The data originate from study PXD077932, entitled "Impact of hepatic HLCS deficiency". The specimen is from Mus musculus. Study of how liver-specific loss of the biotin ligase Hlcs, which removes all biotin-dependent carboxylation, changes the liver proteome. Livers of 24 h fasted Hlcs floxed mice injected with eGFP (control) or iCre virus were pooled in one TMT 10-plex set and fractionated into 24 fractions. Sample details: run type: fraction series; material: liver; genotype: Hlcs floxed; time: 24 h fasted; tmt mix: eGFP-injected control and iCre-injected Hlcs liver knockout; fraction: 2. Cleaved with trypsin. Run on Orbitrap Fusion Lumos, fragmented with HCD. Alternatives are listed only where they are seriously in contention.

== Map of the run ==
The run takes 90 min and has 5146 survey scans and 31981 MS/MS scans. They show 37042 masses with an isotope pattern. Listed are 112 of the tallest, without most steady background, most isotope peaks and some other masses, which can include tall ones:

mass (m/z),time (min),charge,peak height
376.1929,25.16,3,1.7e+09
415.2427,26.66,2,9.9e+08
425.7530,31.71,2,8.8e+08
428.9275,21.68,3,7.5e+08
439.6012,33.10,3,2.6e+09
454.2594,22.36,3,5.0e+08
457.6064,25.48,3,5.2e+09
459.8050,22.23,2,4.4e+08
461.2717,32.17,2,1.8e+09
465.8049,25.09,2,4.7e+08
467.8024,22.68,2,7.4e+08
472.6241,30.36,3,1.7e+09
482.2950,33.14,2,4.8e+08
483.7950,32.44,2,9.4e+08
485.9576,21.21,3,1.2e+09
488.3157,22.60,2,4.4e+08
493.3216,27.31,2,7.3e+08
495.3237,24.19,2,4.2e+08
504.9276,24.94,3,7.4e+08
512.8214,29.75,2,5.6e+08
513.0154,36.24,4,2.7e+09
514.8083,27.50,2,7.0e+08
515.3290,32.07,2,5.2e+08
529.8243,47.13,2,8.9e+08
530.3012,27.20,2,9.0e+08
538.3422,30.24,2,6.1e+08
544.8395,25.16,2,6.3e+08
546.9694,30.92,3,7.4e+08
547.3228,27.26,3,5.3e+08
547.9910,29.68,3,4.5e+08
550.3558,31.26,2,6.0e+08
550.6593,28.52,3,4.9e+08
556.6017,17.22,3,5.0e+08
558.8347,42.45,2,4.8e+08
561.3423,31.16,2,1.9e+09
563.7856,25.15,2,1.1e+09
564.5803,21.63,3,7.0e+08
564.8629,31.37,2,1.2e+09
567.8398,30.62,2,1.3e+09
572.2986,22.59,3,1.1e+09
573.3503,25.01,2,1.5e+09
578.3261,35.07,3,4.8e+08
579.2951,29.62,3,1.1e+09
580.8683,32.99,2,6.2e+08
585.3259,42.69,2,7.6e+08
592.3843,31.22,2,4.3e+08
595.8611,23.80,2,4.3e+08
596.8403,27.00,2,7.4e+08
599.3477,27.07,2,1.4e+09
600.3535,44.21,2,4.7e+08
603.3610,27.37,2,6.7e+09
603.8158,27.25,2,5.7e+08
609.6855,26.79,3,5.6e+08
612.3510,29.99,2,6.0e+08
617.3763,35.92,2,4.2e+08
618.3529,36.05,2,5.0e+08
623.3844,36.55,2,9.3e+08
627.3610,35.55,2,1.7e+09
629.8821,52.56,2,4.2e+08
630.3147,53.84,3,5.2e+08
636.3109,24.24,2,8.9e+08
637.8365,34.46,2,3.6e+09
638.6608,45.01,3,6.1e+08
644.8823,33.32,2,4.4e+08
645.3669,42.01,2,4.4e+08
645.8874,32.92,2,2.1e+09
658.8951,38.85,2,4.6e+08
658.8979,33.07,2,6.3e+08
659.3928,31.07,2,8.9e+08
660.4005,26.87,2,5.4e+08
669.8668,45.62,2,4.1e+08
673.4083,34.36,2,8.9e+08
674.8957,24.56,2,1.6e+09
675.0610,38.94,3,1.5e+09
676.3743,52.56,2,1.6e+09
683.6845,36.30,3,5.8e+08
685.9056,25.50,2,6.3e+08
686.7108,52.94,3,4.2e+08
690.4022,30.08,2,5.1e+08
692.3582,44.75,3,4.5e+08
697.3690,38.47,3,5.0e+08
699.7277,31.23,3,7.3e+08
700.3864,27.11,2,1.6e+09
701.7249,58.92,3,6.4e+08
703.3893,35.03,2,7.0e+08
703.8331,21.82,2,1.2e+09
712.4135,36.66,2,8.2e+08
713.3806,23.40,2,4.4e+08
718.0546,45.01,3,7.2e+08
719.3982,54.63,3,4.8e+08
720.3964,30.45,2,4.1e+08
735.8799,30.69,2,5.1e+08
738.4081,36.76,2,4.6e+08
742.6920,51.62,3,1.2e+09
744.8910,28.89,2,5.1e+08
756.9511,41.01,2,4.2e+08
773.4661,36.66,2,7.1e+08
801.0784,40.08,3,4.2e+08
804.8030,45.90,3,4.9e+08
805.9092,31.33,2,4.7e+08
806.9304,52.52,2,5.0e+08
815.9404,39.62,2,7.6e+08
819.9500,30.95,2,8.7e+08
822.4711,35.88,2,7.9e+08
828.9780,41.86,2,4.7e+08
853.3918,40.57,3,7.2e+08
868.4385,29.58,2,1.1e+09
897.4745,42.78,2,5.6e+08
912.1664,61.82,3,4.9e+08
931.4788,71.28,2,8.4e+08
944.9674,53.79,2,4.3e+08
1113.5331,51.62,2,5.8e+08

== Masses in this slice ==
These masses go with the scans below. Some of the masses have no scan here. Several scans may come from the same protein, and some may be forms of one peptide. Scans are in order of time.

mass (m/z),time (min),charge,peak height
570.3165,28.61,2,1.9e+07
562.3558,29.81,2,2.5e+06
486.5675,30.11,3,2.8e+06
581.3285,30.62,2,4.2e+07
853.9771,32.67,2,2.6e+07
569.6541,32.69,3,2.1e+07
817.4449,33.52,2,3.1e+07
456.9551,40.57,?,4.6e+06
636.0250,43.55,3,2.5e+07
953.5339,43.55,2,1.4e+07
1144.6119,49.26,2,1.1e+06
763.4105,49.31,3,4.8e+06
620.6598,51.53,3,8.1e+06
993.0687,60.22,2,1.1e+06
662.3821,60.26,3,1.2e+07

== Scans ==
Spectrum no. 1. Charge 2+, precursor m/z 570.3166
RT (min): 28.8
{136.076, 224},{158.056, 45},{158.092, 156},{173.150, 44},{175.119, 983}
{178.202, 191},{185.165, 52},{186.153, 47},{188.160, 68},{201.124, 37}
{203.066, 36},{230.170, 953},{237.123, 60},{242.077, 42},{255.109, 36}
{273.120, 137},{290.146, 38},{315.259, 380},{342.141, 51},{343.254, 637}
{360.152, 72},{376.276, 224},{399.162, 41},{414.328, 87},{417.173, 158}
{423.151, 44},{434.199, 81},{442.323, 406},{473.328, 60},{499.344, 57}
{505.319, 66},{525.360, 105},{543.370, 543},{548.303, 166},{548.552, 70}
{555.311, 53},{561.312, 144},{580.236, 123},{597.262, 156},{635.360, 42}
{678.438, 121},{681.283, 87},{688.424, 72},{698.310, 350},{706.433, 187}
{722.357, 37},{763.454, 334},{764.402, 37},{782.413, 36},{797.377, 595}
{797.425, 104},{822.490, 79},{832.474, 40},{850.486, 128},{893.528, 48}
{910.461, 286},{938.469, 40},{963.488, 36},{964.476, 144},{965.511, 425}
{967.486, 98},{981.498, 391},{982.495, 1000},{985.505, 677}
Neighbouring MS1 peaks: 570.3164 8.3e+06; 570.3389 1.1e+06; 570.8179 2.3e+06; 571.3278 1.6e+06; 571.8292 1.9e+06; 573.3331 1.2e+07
Best match: [TMT6plex]-LVTYGSDR
Match probability: 99%
Source protein: Propionyl-CoA carboxylase alpha chain, mitochondrial (Pcca, Q91ZA3)
Fragment annotation:
  175.12 y(1)
  290.15 y(2)
  434.20 y(4)
  597.26 y(5)
  698.31 y(6)
  797.38 y(7)
  343.25 b(1)
  442.32 b(2)
  543.37 b(3)
  706.43 b(4)
  763.45 b(5)
  850.49 b(6)
  965.51 b(7)
  158.09 y(1)-NH3
  273.12 y(2)-NH3
  360.15 y(3)-NH3
  417.17 y(4)-NH3
  580.24 y(5)-NH3
  681.28 y(6)-NH3
  525.36 b(3)-H2O
  688.42 b(4)-H2O
  832.47 b(6)-H2O
  315.26 a(1)
  414.33 a(2)
  678.44 a(4)
  822.49 a(6)
  561.31 precursor-H2O++
  201.12 VT internal
  203.07 SD internal
  423.15 YGSD internal
  136.08 Imm-Y
  230.17 cleaved tag

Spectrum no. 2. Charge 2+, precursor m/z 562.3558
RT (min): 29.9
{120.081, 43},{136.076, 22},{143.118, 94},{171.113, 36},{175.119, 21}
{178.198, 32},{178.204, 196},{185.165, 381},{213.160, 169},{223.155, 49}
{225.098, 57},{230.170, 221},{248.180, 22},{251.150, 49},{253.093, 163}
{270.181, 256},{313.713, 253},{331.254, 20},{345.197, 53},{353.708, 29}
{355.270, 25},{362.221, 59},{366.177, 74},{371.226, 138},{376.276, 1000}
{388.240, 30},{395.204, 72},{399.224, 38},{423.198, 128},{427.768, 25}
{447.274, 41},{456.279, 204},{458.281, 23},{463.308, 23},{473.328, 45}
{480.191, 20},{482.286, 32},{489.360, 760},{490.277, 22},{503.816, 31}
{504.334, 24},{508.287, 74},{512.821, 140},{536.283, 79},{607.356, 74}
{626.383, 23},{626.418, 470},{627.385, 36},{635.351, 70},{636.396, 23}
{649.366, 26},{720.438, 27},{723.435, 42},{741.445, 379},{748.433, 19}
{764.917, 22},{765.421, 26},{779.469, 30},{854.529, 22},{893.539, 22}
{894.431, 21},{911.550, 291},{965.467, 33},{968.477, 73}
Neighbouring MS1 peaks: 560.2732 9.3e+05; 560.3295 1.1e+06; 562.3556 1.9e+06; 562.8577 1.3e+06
Best match: VIGIDHIK[TMT6plex]
Match probability: 99%
Source protein: Protein-L-isoaspartate(D-aspartate) O-methyltransferase (Pcmt1, P23506)
Fragment annotation:
  376.28 y(1)
  489.36 y(2)
  626.42 y(3)
  741.45 y(4)
  371.23 y(4)++
  854.53 y(5)
  427.77 y(5)++
  911.55 y(6)
  456.28 y(6)++
  512.82 y(7)++
  213.16 b(2)
  270.18 b(3)
  635.35 b(6)
  748.43 b(7)
  723.44 y(4)-H2O
  362.22 y(4)-H2O++
  893.54 y(6)-H2O
  447.27 y(6)-H2O++
  503.82 y(7)-H2O++
  185.17 a(2)
  607.36 a(6)
  720.44 a(7)
  143.12 IG-CO internal
  171.11 IG internal
  223.16 HI-CO internal
  225.10 DH-CO internal
  251.15 HI internal
  253.09 DH internal
  366.18 IDH internal
  399.22 IGID internal
  423.20 GIDH internal
  230.17 cleaved tag

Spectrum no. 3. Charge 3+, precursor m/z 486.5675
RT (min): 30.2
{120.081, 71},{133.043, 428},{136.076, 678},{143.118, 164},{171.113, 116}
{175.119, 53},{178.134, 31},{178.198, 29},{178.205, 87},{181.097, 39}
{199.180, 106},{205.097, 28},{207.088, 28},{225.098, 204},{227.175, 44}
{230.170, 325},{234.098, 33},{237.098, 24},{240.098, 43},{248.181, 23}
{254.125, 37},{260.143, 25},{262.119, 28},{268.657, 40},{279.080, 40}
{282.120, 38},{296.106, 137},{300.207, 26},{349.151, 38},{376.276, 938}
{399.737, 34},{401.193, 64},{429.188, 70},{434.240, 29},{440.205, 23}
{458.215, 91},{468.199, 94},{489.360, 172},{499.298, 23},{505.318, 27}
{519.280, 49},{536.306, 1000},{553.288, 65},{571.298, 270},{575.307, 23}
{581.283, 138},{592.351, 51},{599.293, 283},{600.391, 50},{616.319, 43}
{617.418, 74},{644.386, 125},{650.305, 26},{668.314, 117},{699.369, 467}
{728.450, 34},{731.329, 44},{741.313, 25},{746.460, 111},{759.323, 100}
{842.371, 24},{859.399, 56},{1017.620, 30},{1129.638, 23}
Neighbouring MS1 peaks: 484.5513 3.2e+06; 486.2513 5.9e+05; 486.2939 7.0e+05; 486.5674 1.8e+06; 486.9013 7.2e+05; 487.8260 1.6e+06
Best match: HSGFGLC[Carbamidomethyl]YC[Carbamidomethyl]K[TMT6plex]
Match probability: 99%
Source protein: Flavin-containing monooxygenase 1 (Fmo1, P50285)
Fragment annotation:
  376.28 y(1)
  536.31 y(2)
  268.66 y(2)++
  699.37 y(3)
  859.40 y(4)
  225.10 b(2)
  282.12 b(3)
  429.19 b(4)
  599.29 b(6)
  759.32 b(7)
  519.28 y(2)-NH3
  260.14 y(2)-NH3++
  842.37 y(4)-NH3
  207.09 b(2)-H2O
  468.20 b(5)-H2O
  581.28 b(6)-H2O
  741.31 b(7)-H2O
  254.13 a(3)
  401.19 a(4)
  571.30 a(6)
  731.33 a(7)
  143.12 GL-CO internal
  171.11 GL internal
  205.10 GF internal
  262.12 GFG internal
  349.15 SGFG internal
  120.08 Imm-F
  133.04 Imm-C(cam)
  136.08 Imm-Y
  230.17 cleaved tag

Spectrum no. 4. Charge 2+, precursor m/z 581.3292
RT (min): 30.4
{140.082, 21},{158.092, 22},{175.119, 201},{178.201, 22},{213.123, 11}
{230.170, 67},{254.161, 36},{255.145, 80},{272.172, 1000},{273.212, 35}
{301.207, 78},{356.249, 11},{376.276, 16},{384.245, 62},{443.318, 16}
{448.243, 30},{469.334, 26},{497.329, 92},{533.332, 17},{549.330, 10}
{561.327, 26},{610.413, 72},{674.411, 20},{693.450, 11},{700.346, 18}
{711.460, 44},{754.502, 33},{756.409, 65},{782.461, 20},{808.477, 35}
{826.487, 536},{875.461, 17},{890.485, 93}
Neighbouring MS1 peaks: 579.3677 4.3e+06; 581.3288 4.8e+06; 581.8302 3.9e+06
Best match: [TMT6plex]-AM[Oxidation]LLTDPR
Match probability: 99%
Source protein: Flavin-containing monooxygenase 1 (Fmo1, P50285)
Fragment annotation:
  175.12 y(1)
  272.17 y(2)
  301.21 b(1)
  448.24 b(2)
  561.33 b(3)
  674.41 b(4)
  890.49 b(6)
  158.09 y(1)-NH3
  254.16 y(2)-H2O
  255.15 y(2)-NH3
  384.25 b(2)-CH4SO
  497.33 b(3)-CH4SO
  610.41 b(4)-CH4SO
  711.46 b(5)-CH4SO
  826.49 b(6)-CH4SO
  273.21 a(1)
  533.33 a(3)
  549.33 precursor-CH4SO++
  230.17 cleaved tag

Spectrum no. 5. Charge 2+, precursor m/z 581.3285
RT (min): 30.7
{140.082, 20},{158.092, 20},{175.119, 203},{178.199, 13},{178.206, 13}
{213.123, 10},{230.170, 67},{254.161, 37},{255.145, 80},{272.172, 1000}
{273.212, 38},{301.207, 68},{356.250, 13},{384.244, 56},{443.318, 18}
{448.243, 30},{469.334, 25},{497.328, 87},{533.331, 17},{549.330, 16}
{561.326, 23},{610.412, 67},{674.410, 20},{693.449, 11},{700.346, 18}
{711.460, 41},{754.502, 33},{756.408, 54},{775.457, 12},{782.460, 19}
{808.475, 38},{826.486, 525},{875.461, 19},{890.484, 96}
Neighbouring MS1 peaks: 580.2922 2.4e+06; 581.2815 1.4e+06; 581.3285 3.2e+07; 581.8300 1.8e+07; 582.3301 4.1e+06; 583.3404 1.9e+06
The same precursor as scan 4 and at about the same time. Recurring here: scan 4's b(1), b(2), b(3), b(4), b(6), y(1) and y(2).
Best match: [TMT6plex]-AM[Oxidation]LLTDPR
Match probability: 99%
Source protein: Flavin-containing monooxygenase 1 (Fmo1, P50285)
Fragment annotation:
  175.12 y(1)
  272.17 y(2)
  301.21 b(1)
  448.24 b(2)
  561.33 b(3)
  674.41 b(4)
  775.46 b(5)
  890.48 b(6)
  158.09 y(1)-NH3
  254.16 y(2)-H2O
  255.15 y(2)-NH3
  384.24 b(2)-CH4SO
  497.33 b(3)-CH4SO
  610.41 b(4)-CH4SO
  711.46 b(5)-CH4SO
  826.49 b(6)-CH4SO
  273.21 a(1)
  533.33 a(3)
  549.33 precursor-CH4SO++
  230.17 cleaved tag

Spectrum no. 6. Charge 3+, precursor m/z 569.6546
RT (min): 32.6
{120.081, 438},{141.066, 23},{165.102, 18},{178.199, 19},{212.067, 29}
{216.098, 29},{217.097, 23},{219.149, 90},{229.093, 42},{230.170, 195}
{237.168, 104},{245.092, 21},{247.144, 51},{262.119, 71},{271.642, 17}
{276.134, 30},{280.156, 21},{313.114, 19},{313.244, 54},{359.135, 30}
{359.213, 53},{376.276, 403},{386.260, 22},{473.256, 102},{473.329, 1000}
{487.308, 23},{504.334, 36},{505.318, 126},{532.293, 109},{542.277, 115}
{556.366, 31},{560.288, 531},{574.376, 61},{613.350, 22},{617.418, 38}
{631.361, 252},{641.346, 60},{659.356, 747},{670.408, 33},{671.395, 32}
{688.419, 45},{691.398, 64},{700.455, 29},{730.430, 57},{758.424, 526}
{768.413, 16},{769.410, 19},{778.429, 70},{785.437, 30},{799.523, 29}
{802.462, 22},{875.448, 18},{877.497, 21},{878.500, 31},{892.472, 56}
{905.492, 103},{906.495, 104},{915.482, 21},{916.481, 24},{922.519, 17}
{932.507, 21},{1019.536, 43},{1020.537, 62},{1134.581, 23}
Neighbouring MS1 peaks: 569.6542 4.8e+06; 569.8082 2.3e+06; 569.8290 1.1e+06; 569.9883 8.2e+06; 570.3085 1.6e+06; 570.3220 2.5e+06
Best match: [TMT6plex]-ENSVVFNNTPK[TMT6plex]
Match probability: 99%
Source protein: Flavin-containing monooxygenase 1 (Fmo1, P50285)
Fragment annotation:
  376.28 y(1)
  473.33 y(2)
  237.17 y(2)++
  574.38 y(3)
  688.42 y(4)
  802.46 y(5)
  359.21 b(1)
  473.26 b(2)
  560.29 b(3)
  659.36 b(4)
  758.42 b(5)
  905.49 b(6)
  1019.54 b(7)
  556.37 y(3)-H2O
  670.41 y(4)-H2O
  671.40 y(4)-NH3
  785.44 y(5)-NH3
  932.51 y(6)-NH3
  542.28 b(3)-H2O
  641.35 b(4)-H2O
  532.29 a(3)
  631.36 a(4)
  730.43 a(5)
  877.50 a(6)
  216.10 NT internal
  219.15 VF-CO internal
  229.09 NN internal
  247.14 VF internal
  262.12 FN internal
  120.08 Imm-F
  230.17 cleaved tag
  906.50 b(6) isotope

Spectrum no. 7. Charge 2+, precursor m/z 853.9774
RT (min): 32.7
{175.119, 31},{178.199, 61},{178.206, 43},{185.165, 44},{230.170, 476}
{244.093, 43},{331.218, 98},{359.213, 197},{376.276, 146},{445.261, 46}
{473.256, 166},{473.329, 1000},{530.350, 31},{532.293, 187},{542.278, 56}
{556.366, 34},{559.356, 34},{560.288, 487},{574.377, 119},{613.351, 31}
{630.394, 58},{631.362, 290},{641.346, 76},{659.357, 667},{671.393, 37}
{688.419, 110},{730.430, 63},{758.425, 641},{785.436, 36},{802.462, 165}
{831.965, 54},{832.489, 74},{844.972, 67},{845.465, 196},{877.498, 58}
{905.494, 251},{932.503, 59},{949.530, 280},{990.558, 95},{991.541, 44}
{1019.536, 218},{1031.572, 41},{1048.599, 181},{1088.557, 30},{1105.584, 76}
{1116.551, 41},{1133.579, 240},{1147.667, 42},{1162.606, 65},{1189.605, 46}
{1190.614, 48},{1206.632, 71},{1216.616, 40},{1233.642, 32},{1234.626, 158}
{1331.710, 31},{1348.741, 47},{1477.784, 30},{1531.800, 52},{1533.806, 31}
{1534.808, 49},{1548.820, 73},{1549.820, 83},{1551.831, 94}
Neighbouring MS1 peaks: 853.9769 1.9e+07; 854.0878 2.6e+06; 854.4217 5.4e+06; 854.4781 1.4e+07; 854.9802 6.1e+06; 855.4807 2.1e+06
The same neutral mass as scan 6, in a different charge state and at about the same time. Recurring here: scan 6's b(5), b(6), b(7), y(1), y(2), y(3), y(4) and y(5).
Best match: [TMT6plex]-ENSVVFNNTPK[TMT6plex]
Match probability: 99%
Source protein: Flavin-containing monooxygenase 1 (Fmo1, P50285)
Fragment annotation:
  376.28 y(1)
  473.33 y(2)
  574.38 y(3)
  688.42 y(4)
  802.46 y(5)
  949.53 y(6)
  1048.60 y(7)
  1147.67 y(8)
  1348.74 y(10)
  359.21 b(1)
  473.26 b(2)
  560.29 b(3)
  659.36 b(4)
  758.43 b(5)
  905.49 b(6)
  1019.54 b(7)
  1133.58 b(8)
  1234.63 b(9)
  556.37 y(3)-H2O
  671.39 y(4)-NH3
  785.44 y(5)-NH3
  932.50 y(6)-NH3
  1031.57 y(7)-NH3
  1331.71 y(10)-NH3
  542.28 b(3)-H2O
  641.35 b(4)-H2O
  1116.55 b(8)-NH3
  1216.62 b(9)-H2O
  331.22 a(1)
  445.26 a(2)
  532.29 a(3)
  631.36 a(4)
  730.43 a(5)
  877.50 a(6)
  991.54 a(7)
  1105.58 a(8)
  1206.63 a(9)
  844.97 precursor-H2O++
  845.47 precursor-NH3++
  230.17 cleaved tag

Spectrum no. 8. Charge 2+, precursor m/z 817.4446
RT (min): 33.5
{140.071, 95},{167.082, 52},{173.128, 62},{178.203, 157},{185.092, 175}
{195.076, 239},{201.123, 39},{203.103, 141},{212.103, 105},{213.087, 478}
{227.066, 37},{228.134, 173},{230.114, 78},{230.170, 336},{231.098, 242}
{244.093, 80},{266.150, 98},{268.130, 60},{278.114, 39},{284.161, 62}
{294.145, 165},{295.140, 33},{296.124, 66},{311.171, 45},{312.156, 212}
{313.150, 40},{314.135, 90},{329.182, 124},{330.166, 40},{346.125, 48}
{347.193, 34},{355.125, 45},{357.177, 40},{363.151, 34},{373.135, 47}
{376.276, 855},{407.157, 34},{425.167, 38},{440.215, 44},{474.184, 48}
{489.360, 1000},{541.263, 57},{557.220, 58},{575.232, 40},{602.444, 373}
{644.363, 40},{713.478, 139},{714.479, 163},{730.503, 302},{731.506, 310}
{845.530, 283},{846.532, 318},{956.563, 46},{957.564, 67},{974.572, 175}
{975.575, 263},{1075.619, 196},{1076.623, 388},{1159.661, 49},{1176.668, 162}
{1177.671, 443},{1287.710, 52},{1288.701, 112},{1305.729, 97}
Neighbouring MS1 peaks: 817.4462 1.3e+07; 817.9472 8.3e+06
Best match: ETVQTTEDQILK[TMT6plex]
Match probability: 99%
Source protein: Vinculin (Vcl, Q64727)
Fragment annotation:
  376.28 y(1)
  489.36 y(2)
  602.44 y(3)
  730.50 y(4)
  845.53 y(5)
  974.57 y(6)
  1075.62 y(7)
  1176.67 y(8)
  231.10 b(2)
  330.17 b(3)
  713.48 y(4)-NH3
  956.56 y(6)-H2O
  1287.71 y(9)-NH3
  213.09 b(2)-H2O
  312.16 b(3)-H2O
  440.22 b(4)-H2O
  541.26 b(5)-H2O
  203.10 a(2)
  173.13 TV-CO internal
  201.12 TV internal
  212.10 QT-H2O internal
  228.13 VQ internal
  230.11 QT internal
  244.09 DQ internal
  311.17 TVQ-H2O internal
  329.18 TVQ internal
  346.13 TED internal
  355.13 EDQ-H2O internal
  357.18 DQI internal
  373.14 EDQ internal
  474.18 TEDQ internal
  230.17 cleaved tag

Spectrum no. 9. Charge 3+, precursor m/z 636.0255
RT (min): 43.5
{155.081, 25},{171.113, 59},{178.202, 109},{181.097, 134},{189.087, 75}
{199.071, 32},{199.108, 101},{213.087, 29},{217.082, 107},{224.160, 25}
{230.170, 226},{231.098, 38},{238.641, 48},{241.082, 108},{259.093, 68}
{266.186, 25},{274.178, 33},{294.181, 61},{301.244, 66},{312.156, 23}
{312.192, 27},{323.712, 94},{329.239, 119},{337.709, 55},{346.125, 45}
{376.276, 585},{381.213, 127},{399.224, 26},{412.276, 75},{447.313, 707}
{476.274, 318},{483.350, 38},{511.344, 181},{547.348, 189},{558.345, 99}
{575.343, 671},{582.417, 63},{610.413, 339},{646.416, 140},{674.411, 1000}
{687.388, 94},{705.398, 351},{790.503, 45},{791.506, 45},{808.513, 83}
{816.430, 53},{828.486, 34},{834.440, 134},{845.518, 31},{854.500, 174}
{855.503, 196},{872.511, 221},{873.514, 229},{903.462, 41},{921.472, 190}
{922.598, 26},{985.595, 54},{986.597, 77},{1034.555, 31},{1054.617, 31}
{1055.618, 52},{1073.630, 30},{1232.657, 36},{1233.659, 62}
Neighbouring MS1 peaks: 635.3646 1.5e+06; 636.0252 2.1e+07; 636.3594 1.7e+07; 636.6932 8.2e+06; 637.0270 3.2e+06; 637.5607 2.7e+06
Best match: [TMT6plex]-VM[Oxidation]VVPTLSEEEAK[TMT6plex]
Match probability: 99%
Source protein: Peroxiredoxin-6 (Prdx6, O08709)
Fragment annotation:
  376.28 y(1)
  447.31 y(2)
  224.16 y(2)++
  705.40 y(4)
  834.44 y(5)
  921.47 y(6)
  1034.56 y(7)
  1232.66 y(9)
  329.24 b(1)
  476.27 b(2)
  575.34 b(3)
  674.41 b(4)
  872.51 b(6)
  985.60 b(7)
  558.35 y(3)-H2O
  687.39 y(4)-H2O
  816.43 y(5)-H2O
  903.46 y(6)-H2O
  412.28 b(2)-CH4SO
  511.34 b(3)-CH4SO
  610.41 b(4)-CH4SO
  808.51 b(6)-CH4SO
  854.50 b(6)-H2O
  1054.62 b(8)-H2O
  301.24 a(1)
  547.35 a(3)
  646.42 a(4)
  171.11 PT-CO internal
  181.10 PT-H2O internal
  189.09 SE-CO internal
  199.07 SE-H2O internal
  199.11 PT internal
  217.08 SE internal
  231.10 EE-CO internal
  241.08 EE-H2O internal
  259.09 EE internal
  294.18 PTL-H2O internal
  312.19 PTL internal
  346.13 SEE internal
  399.22 PTLS internal
  230.17 cleaved tag
  873.51 b(6) isotope

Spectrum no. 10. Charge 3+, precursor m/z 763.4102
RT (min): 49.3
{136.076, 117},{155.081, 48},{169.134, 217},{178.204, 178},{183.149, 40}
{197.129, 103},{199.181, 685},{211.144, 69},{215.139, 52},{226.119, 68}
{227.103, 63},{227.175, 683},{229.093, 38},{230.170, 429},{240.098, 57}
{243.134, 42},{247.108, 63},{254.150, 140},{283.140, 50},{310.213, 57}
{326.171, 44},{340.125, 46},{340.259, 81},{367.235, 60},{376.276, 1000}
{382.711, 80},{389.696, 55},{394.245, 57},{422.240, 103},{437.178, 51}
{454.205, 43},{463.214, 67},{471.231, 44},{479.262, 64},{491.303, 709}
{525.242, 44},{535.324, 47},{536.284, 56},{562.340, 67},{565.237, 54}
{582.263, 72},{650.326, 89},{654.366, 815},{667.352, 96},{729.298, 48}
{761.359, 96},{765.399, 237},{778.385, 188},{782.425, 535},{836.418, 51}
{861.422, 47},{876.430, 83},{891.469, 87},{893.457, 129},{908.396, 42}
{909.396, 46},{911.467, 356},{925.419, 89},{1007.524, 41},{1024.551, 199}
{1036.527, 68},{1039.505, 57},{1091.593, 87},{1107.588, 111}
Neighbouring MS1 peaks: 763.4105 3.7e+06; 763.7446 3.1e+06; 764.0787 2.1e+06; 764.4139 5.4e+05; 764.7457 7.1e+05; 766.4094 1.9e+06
Best match: LILPVGPAGGNQM[Oxidation]LEQYDK[TMT6plex]
Match probability: 98%
Source protein: Protein-L-isoaspartate(D-aspartate) O-methyltransferase (Pcmt1, P23506)
Fragment annotation:
  376.28 y(1)
  491.30 y(2)
  654.37 y(3)
  782.43 y(4)
  911.47 y(5)
  1024.55 y(6)
  650.33 y(8)++
  227.18 b(2)
  340.26 b(3)
  765.40 y(4)-NH3
  382.71 y(4)-H2O++
  893.46 y(5)-H2O
  1007.52 y(6)-NH3
  1107.59 y(7)-CH4SO
  199.18 a(2)
  155.08 GP internal
  169.13 PV-CO internal
  183.15 LP-CO internal
  197.13 PV internal
  211.14 LP internal
  215.14 LE-CO internal
  226.12 GPA internal
  229.09 GGN internal
  243.13 LE internal
  254.15 PVG internal
  283.14 GPAG internal
  310.21 LPV internal
  367.24 LPVG internal
  422.24 PVGPA internal
  479.26 PVGPAG internal
  525.24 PAGGNQ internal
  136.08 Imm-Y
  230.17 cleaved tag

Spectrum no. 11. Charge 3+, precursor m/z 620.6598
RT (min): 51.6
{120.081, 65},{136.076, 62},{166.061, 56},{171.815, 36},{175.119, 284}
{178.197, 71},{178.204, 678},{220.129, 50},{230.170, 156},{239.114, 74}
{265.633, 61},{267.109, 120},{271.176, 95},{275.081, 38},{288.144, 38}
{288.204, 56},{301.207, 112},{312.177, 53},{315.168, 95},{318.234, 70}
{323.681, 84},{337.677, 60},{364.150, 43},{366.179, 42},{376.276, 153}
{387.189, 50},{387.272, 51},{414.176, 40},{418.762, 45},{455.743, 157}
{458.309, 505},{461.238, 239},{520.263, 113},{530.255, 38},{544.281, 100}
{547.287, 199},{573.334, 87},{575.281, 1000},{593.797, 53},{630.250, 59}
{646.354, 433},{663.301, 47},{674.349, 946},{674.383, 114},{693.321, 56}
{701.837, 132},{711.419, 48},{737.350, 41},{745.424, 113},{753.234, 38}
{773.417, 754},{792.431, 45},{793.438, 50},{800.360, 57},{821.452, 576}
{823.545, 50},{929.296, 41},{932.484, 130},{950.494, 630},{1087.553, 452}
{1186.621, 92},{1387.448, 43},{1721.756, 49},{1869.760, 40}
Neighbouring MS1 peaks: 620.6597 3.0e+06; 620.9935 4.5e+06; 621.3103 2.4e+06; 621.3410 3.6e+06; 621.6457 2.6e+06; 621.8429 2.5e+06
Best match: [TMT6plex]-AC[Carbamidomethyl]NVVHEFTDAVIR
Match probability: 99%
Source protein: Leukotriene-B4 omega-hydroxylase 3 (Cyp4f14, Q9EP75)
Fragment annotation:
  175.12 y(1)
  288.20 y(2)
  387.27 y(3)
  458.31 y(4)
  573.33 y(5)
  674.38 y(6)
  821.45 y(7)
  950.49 y(8)
  1087.55 y(9)
  544.28 y(9)++
  1186.62 y(10)
  301.21 b(1)
  461.24 b(2)
  575.28 b(3)
  674.35 b(4)
  773.42 b(5)
  455.74 b(6)++
  520.26 b(7)++
  593.80 b(8)++
  701.84 b(10)++
  737.35 b(11)++
  271.18 y(2)-NH3
  932.48 y(8)-H2O
  693.32 b(10)-NH3++
  547.29 a(3)
  646.35 a(4)
  745.42 a(5)
  239.11 HE-CO internal
  267.11 HE internal
  275.08 C[Carbamidomethyl]N internal
  364.15 FTD internal
  366.18 VHE internal
  387.19 TDAV internal
  414.18 HEF internal
  120.08 Imm-F
  230.17 cleaved tag

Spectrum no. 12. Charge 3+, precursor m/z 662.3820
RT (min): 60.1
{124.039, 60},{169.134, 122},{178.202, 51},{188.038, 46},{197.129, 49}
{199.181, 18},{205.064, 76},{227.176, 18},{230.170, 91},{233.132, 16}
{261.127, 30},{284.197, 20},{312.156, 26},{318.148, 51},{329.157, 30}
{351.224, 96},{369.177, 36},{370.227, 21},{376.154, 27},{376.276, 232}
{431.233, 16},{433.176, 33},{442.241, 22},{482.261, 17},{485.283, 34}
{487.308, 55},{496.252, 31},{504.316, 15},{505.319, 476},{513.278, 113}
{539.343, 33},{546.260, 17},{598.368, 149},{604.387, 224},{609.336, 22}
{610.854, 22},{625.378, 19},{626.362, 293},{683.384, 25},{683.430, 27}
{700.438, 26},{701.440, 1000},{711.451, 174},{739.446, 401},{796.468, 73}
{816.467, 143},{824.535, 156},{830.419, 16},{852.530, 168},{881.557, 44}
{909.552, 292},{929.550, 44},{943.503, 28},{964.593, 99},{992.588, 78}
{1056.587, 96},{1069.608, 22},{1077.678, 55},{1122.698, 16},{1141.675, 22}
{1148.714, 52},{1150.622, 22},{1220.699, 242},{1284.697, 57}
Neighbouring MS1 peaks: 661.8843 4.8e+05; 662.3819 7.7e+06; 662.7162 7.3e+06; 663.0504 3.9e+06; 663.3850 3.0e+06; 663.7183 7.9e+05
Best match: GRDLAILLGM[Oxidation]LDPVEK[TMT6plex]
Match probability: 99%
Source protein: Peroxiredoxin-6 (Prdx6, O08709)
Fragment annotation:
  376.28 y(1)
  505.32 y(2)
  604.39 y(3)
  701.44 y(4)
  351.22 y(4)++
  816.47 y(5)
  929.55 y(6)
  329.16 b(3)
  442.24 b(4)
  513.28 b(5)
  626.36 b(6)
  739.45 b(7)
  370.23 b(7)++
  852.53 b(8)
  909.55 b(9)
  1056.59 b(10)
  1284.70 b(12)
  487.31 y(2)-H2O
  683.43 y(4)-H2O
  1069.61 y(8)-CH4SO
  496.25 b(5)-NH3
  609.34 b(6)-NH3
  992.59 b(10)-CH4SO
  1220.70 b(12)-CH4SO
  485.28 a(5)
  598.37 a(6)
  711.45 a(7)
  824.54 a(8)
  881.56 a(9)
  169.13 PV-CO internal
  197.13 PV internal
  199.18 IL-CO internal
  205.06 GM[Oxidation] internal
  227.18 IL internal
  233.13 M[Oxidation]L-CO internal
  261.13 M[Oxidation]L internal
  284.20 LLG internal
  312.16 DPV internal
  318.15 LGM[Oxidation] internal
  376.15 M[Oxidation]LD internal
  431.23 LLGM[Oxidation] internal
  433.18 GM[Oxidation]LD internal
  230.17 cleaved tag

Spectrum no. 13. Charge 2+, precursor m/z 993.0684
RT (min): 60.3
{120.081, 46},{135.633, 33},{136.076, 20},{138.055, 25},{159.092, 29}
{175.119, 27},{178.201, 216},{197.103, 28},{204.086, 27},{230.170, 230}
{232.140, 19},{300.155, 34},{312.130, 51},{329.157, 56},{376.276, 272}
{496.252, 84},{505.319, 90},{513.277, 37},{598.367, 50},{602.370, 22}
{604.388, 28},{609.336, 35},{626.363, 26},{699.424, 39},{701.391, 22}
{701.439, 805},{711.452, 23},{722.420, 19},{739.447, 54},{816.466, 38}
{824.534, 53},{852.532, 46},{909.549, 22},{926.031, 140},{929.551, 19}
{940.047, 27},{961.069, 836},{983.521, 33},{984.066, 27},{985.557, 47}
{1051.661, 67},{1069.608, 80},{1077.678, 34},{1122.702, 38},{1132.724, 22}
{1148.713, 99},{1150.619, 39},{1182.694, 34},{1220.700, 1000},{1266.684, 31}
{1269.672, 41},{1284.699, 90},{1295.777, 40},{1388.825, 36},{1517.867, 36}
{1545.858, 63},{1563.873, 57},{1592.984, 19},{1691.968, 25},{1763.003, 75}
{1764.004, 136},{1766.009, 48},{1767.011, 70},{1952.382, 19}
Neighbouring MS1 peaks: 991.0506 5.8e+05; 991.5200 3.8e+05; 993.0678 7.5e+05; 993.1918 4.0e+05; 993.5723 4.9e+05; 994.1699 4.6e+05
The same neutral mass as scan 12, in a different charge state and at about the same time. Recurring here: that scan's b(9), b(12), y(1), y(2), y(3), y(4), y(5) and y(6).
Best match: GRDLAILLGM[Oxidation]LDPVEK[TMT6plex]
Match probability: 99%
Source protein: Peroxiredoxin-6 (Prdx6, O08709)
Fragment annotation:
  376.28 y(1)
  505.32 y(2)
  604.39 y(3)
  701.44 y(4)
  816.47 y(5)
  929.55 y(6)
  329.16 b(3)
  513.28 b(5)
  626.36 b(6)
  739.45 b(7)
  852.53 b(8)
  909.55 b(9)
  1284.70 b(12)
  1069.61 y(8)-CH4SO
  1182.69 y(9)-CH4SO
  1295.78 y(10)-CH4SO
  1592.98 y(13)-CH4SO
  197.10 b(2)-NH3
  312.13 b(3)-NH3
  496.25 b(5)-NH3
  609.34 b(6)-NH3
  722.42 b(7)-NH3
  1220.70 b(12)-CH4SO
  1266.68 b(12)-H2O
  1545.86 b(15)-CH4SO
  598.37 a(6)
  711.45 a(7)
  824.53 a(8)
  961.07 precursor-CH4SO++
  984.07 precursor-H2O++
  300.16 DLA internal
  230.17 cleaved tag

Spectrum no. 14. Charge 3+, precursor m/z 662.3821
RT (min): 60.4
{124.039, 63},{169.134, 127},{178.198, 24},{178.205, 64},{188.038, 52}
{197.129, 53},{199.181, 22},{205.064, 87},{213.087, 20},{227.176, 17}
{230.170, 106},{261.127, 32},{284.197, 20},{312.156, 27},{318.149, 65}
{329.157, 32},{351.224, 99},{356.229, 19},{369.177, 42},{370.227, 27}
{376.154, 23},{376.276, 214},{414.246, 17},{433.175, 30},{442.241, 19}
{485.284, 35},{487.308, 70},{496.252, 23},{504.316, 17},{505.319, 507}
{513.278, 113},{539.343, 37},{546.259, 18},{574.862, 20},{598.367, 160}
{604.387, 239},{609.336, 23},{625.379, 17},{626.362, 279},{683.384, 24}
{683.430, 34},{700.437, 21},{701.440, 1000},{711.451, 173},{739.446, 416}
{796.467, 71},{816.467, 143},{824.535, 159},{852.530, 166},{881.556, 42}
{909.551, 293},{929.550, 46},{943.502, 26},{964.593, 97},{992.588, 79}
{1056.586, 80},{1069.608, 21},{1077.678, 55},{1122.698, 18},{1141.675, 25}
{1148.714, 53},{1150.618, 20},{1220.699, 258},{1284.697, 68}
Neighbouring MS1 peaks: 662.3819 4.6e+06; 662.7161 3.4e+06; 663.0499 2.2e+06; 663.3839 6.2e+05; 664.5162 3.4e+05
The same precursor as scan 12 and at about the same time. The peaks in common include that scan's b(12), y(1), y(2), y(3), y(4), y(4)++, y(5) and y(6).
Best match: GRDLAILLGM[Oxidation]LDPVEK[TMT6plex]
Match probability: 99%
Source protein: Peroxiredoxin-6 (Prdx6, O08709)
Fragment annotation:
  376.28 y(1)
  505.32 y(2)
  604.39 y(3)
  701.44 y(4)
  351.22 y(4)++
  816.47 y(5)
  929.55 y(6)
  329.16 b(3)
  442.24 b(4)
  513.28 b(5)
  626.36 b(6)
  739.45 b(7)
  370.23 b(7)++
  852.53 b(8)
  909.55 b(9)
  1056.59 b(10)
  1284.70 b(12)
  487.31 y(2)-H2O
  683.43 y(4)-H2O
  1069.61 y(8)-CH4SO
  496.25 b(5)-NH3
  609.34 b(6)-NH3
  992.59 b(10)-CH4SO
  1220.70 b(12)-CH4SO
  414.25 a(4)
  485.28 a(5)
  598.37 a(6)
  711.45 a(7)
  824.54 a(8)
  881.56 a(9)
  169.13 PV-CO internal
  197.13 PV internal
  199.18 IL-CO internal
  205.06 GM[Oxidation] internal
  213.09 DP internal
  227.18 IL internal
  261.13 M[Oxidation]L internal
  284.20 LLG internal
  312.16 DPV internal
  318.15 LGM[Oxidation] internal
  376.15 M[Oxidation]LD internal
  433.18 GM[Oxidation]LD internal
  230.17 cleaved tag

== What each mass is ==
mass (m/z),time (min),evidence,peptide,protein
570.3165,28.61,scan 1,[TMT6plex]-LVTYGSDR,Pcca
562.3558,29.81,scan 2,VIGIDHIK[TMT6plex],Pcmt1
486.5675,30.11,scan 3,HSGFGLC[Carbamidomethyl]YC[Carbamidomethyl]K[TMT6plex],Fmo1
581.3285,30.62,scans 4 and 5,[TMT6plex]-AM[Oxidation]LLTDPR,Fmo1
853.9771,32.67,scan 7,[TMT6plex]-ENSVVFNNTPK[TMT6plex],Fmo1
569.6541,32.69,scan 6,[TMT6plex]-ENSVVFNNTPK[TMT6plex],Fmo1
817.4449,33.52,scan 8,ETVQTTEDQILK[TMT6plex],Vcl
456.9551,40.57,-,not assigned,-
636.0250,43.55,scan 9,[TMT6plex]-VM[Oxidation]VVPTLSEEEAK[TMT6plex],Prdx6
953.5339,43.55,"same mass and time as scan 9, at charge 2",[TMT6plex]-VM[Oxidation]VVPTLSEEEAK[TMT6plex],Prdx6
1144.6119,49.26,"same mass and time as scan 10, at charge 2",LILPVGPAGGNQM[Oxidation]LEQYDK[TMT6plex],Pcmt1
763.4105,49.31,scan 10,LILPVGPAGGNQM[Oxidation]LEQYDK[TMT6plex],Pcmt1
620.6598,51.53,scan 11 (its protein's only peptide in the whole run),[TMT6plex]-AC[Carbamidomethyl]NVVHEFTDAVIR,Cyp4f14 (rests on one peptide)
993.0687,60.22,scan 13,GRDLAILLGM[Oxidation]LDPVEK[TMT6plex],Prdx6
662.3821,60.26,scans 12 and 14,GRDLAILLGM[Oxidation]LDPVEK[TMT6plex],Prdx6

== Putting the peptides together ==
- Scans 2 and 10: 2 peptides of Protein-L-isoaspartate(D-aspartate) O-methyltransferase (Pcmt1, P23506). These scans cover residues 106-113 and 179-197 of its 227 residues.
- Scans 3, 4, 5, 6 and 7: 3 peptides of Flavin-containing monooxygenase 1 (Fmo1, P50285). These scans cover residues 308-318, 417-426 and 451-458 of its 532 residues.
- Scans 9, 12, 13 and 14: 2 peptides of Peroxiredoxin-6 (Prdx6, O08709). These scans cover residues 107-122 and 187-199 of its 224 residues.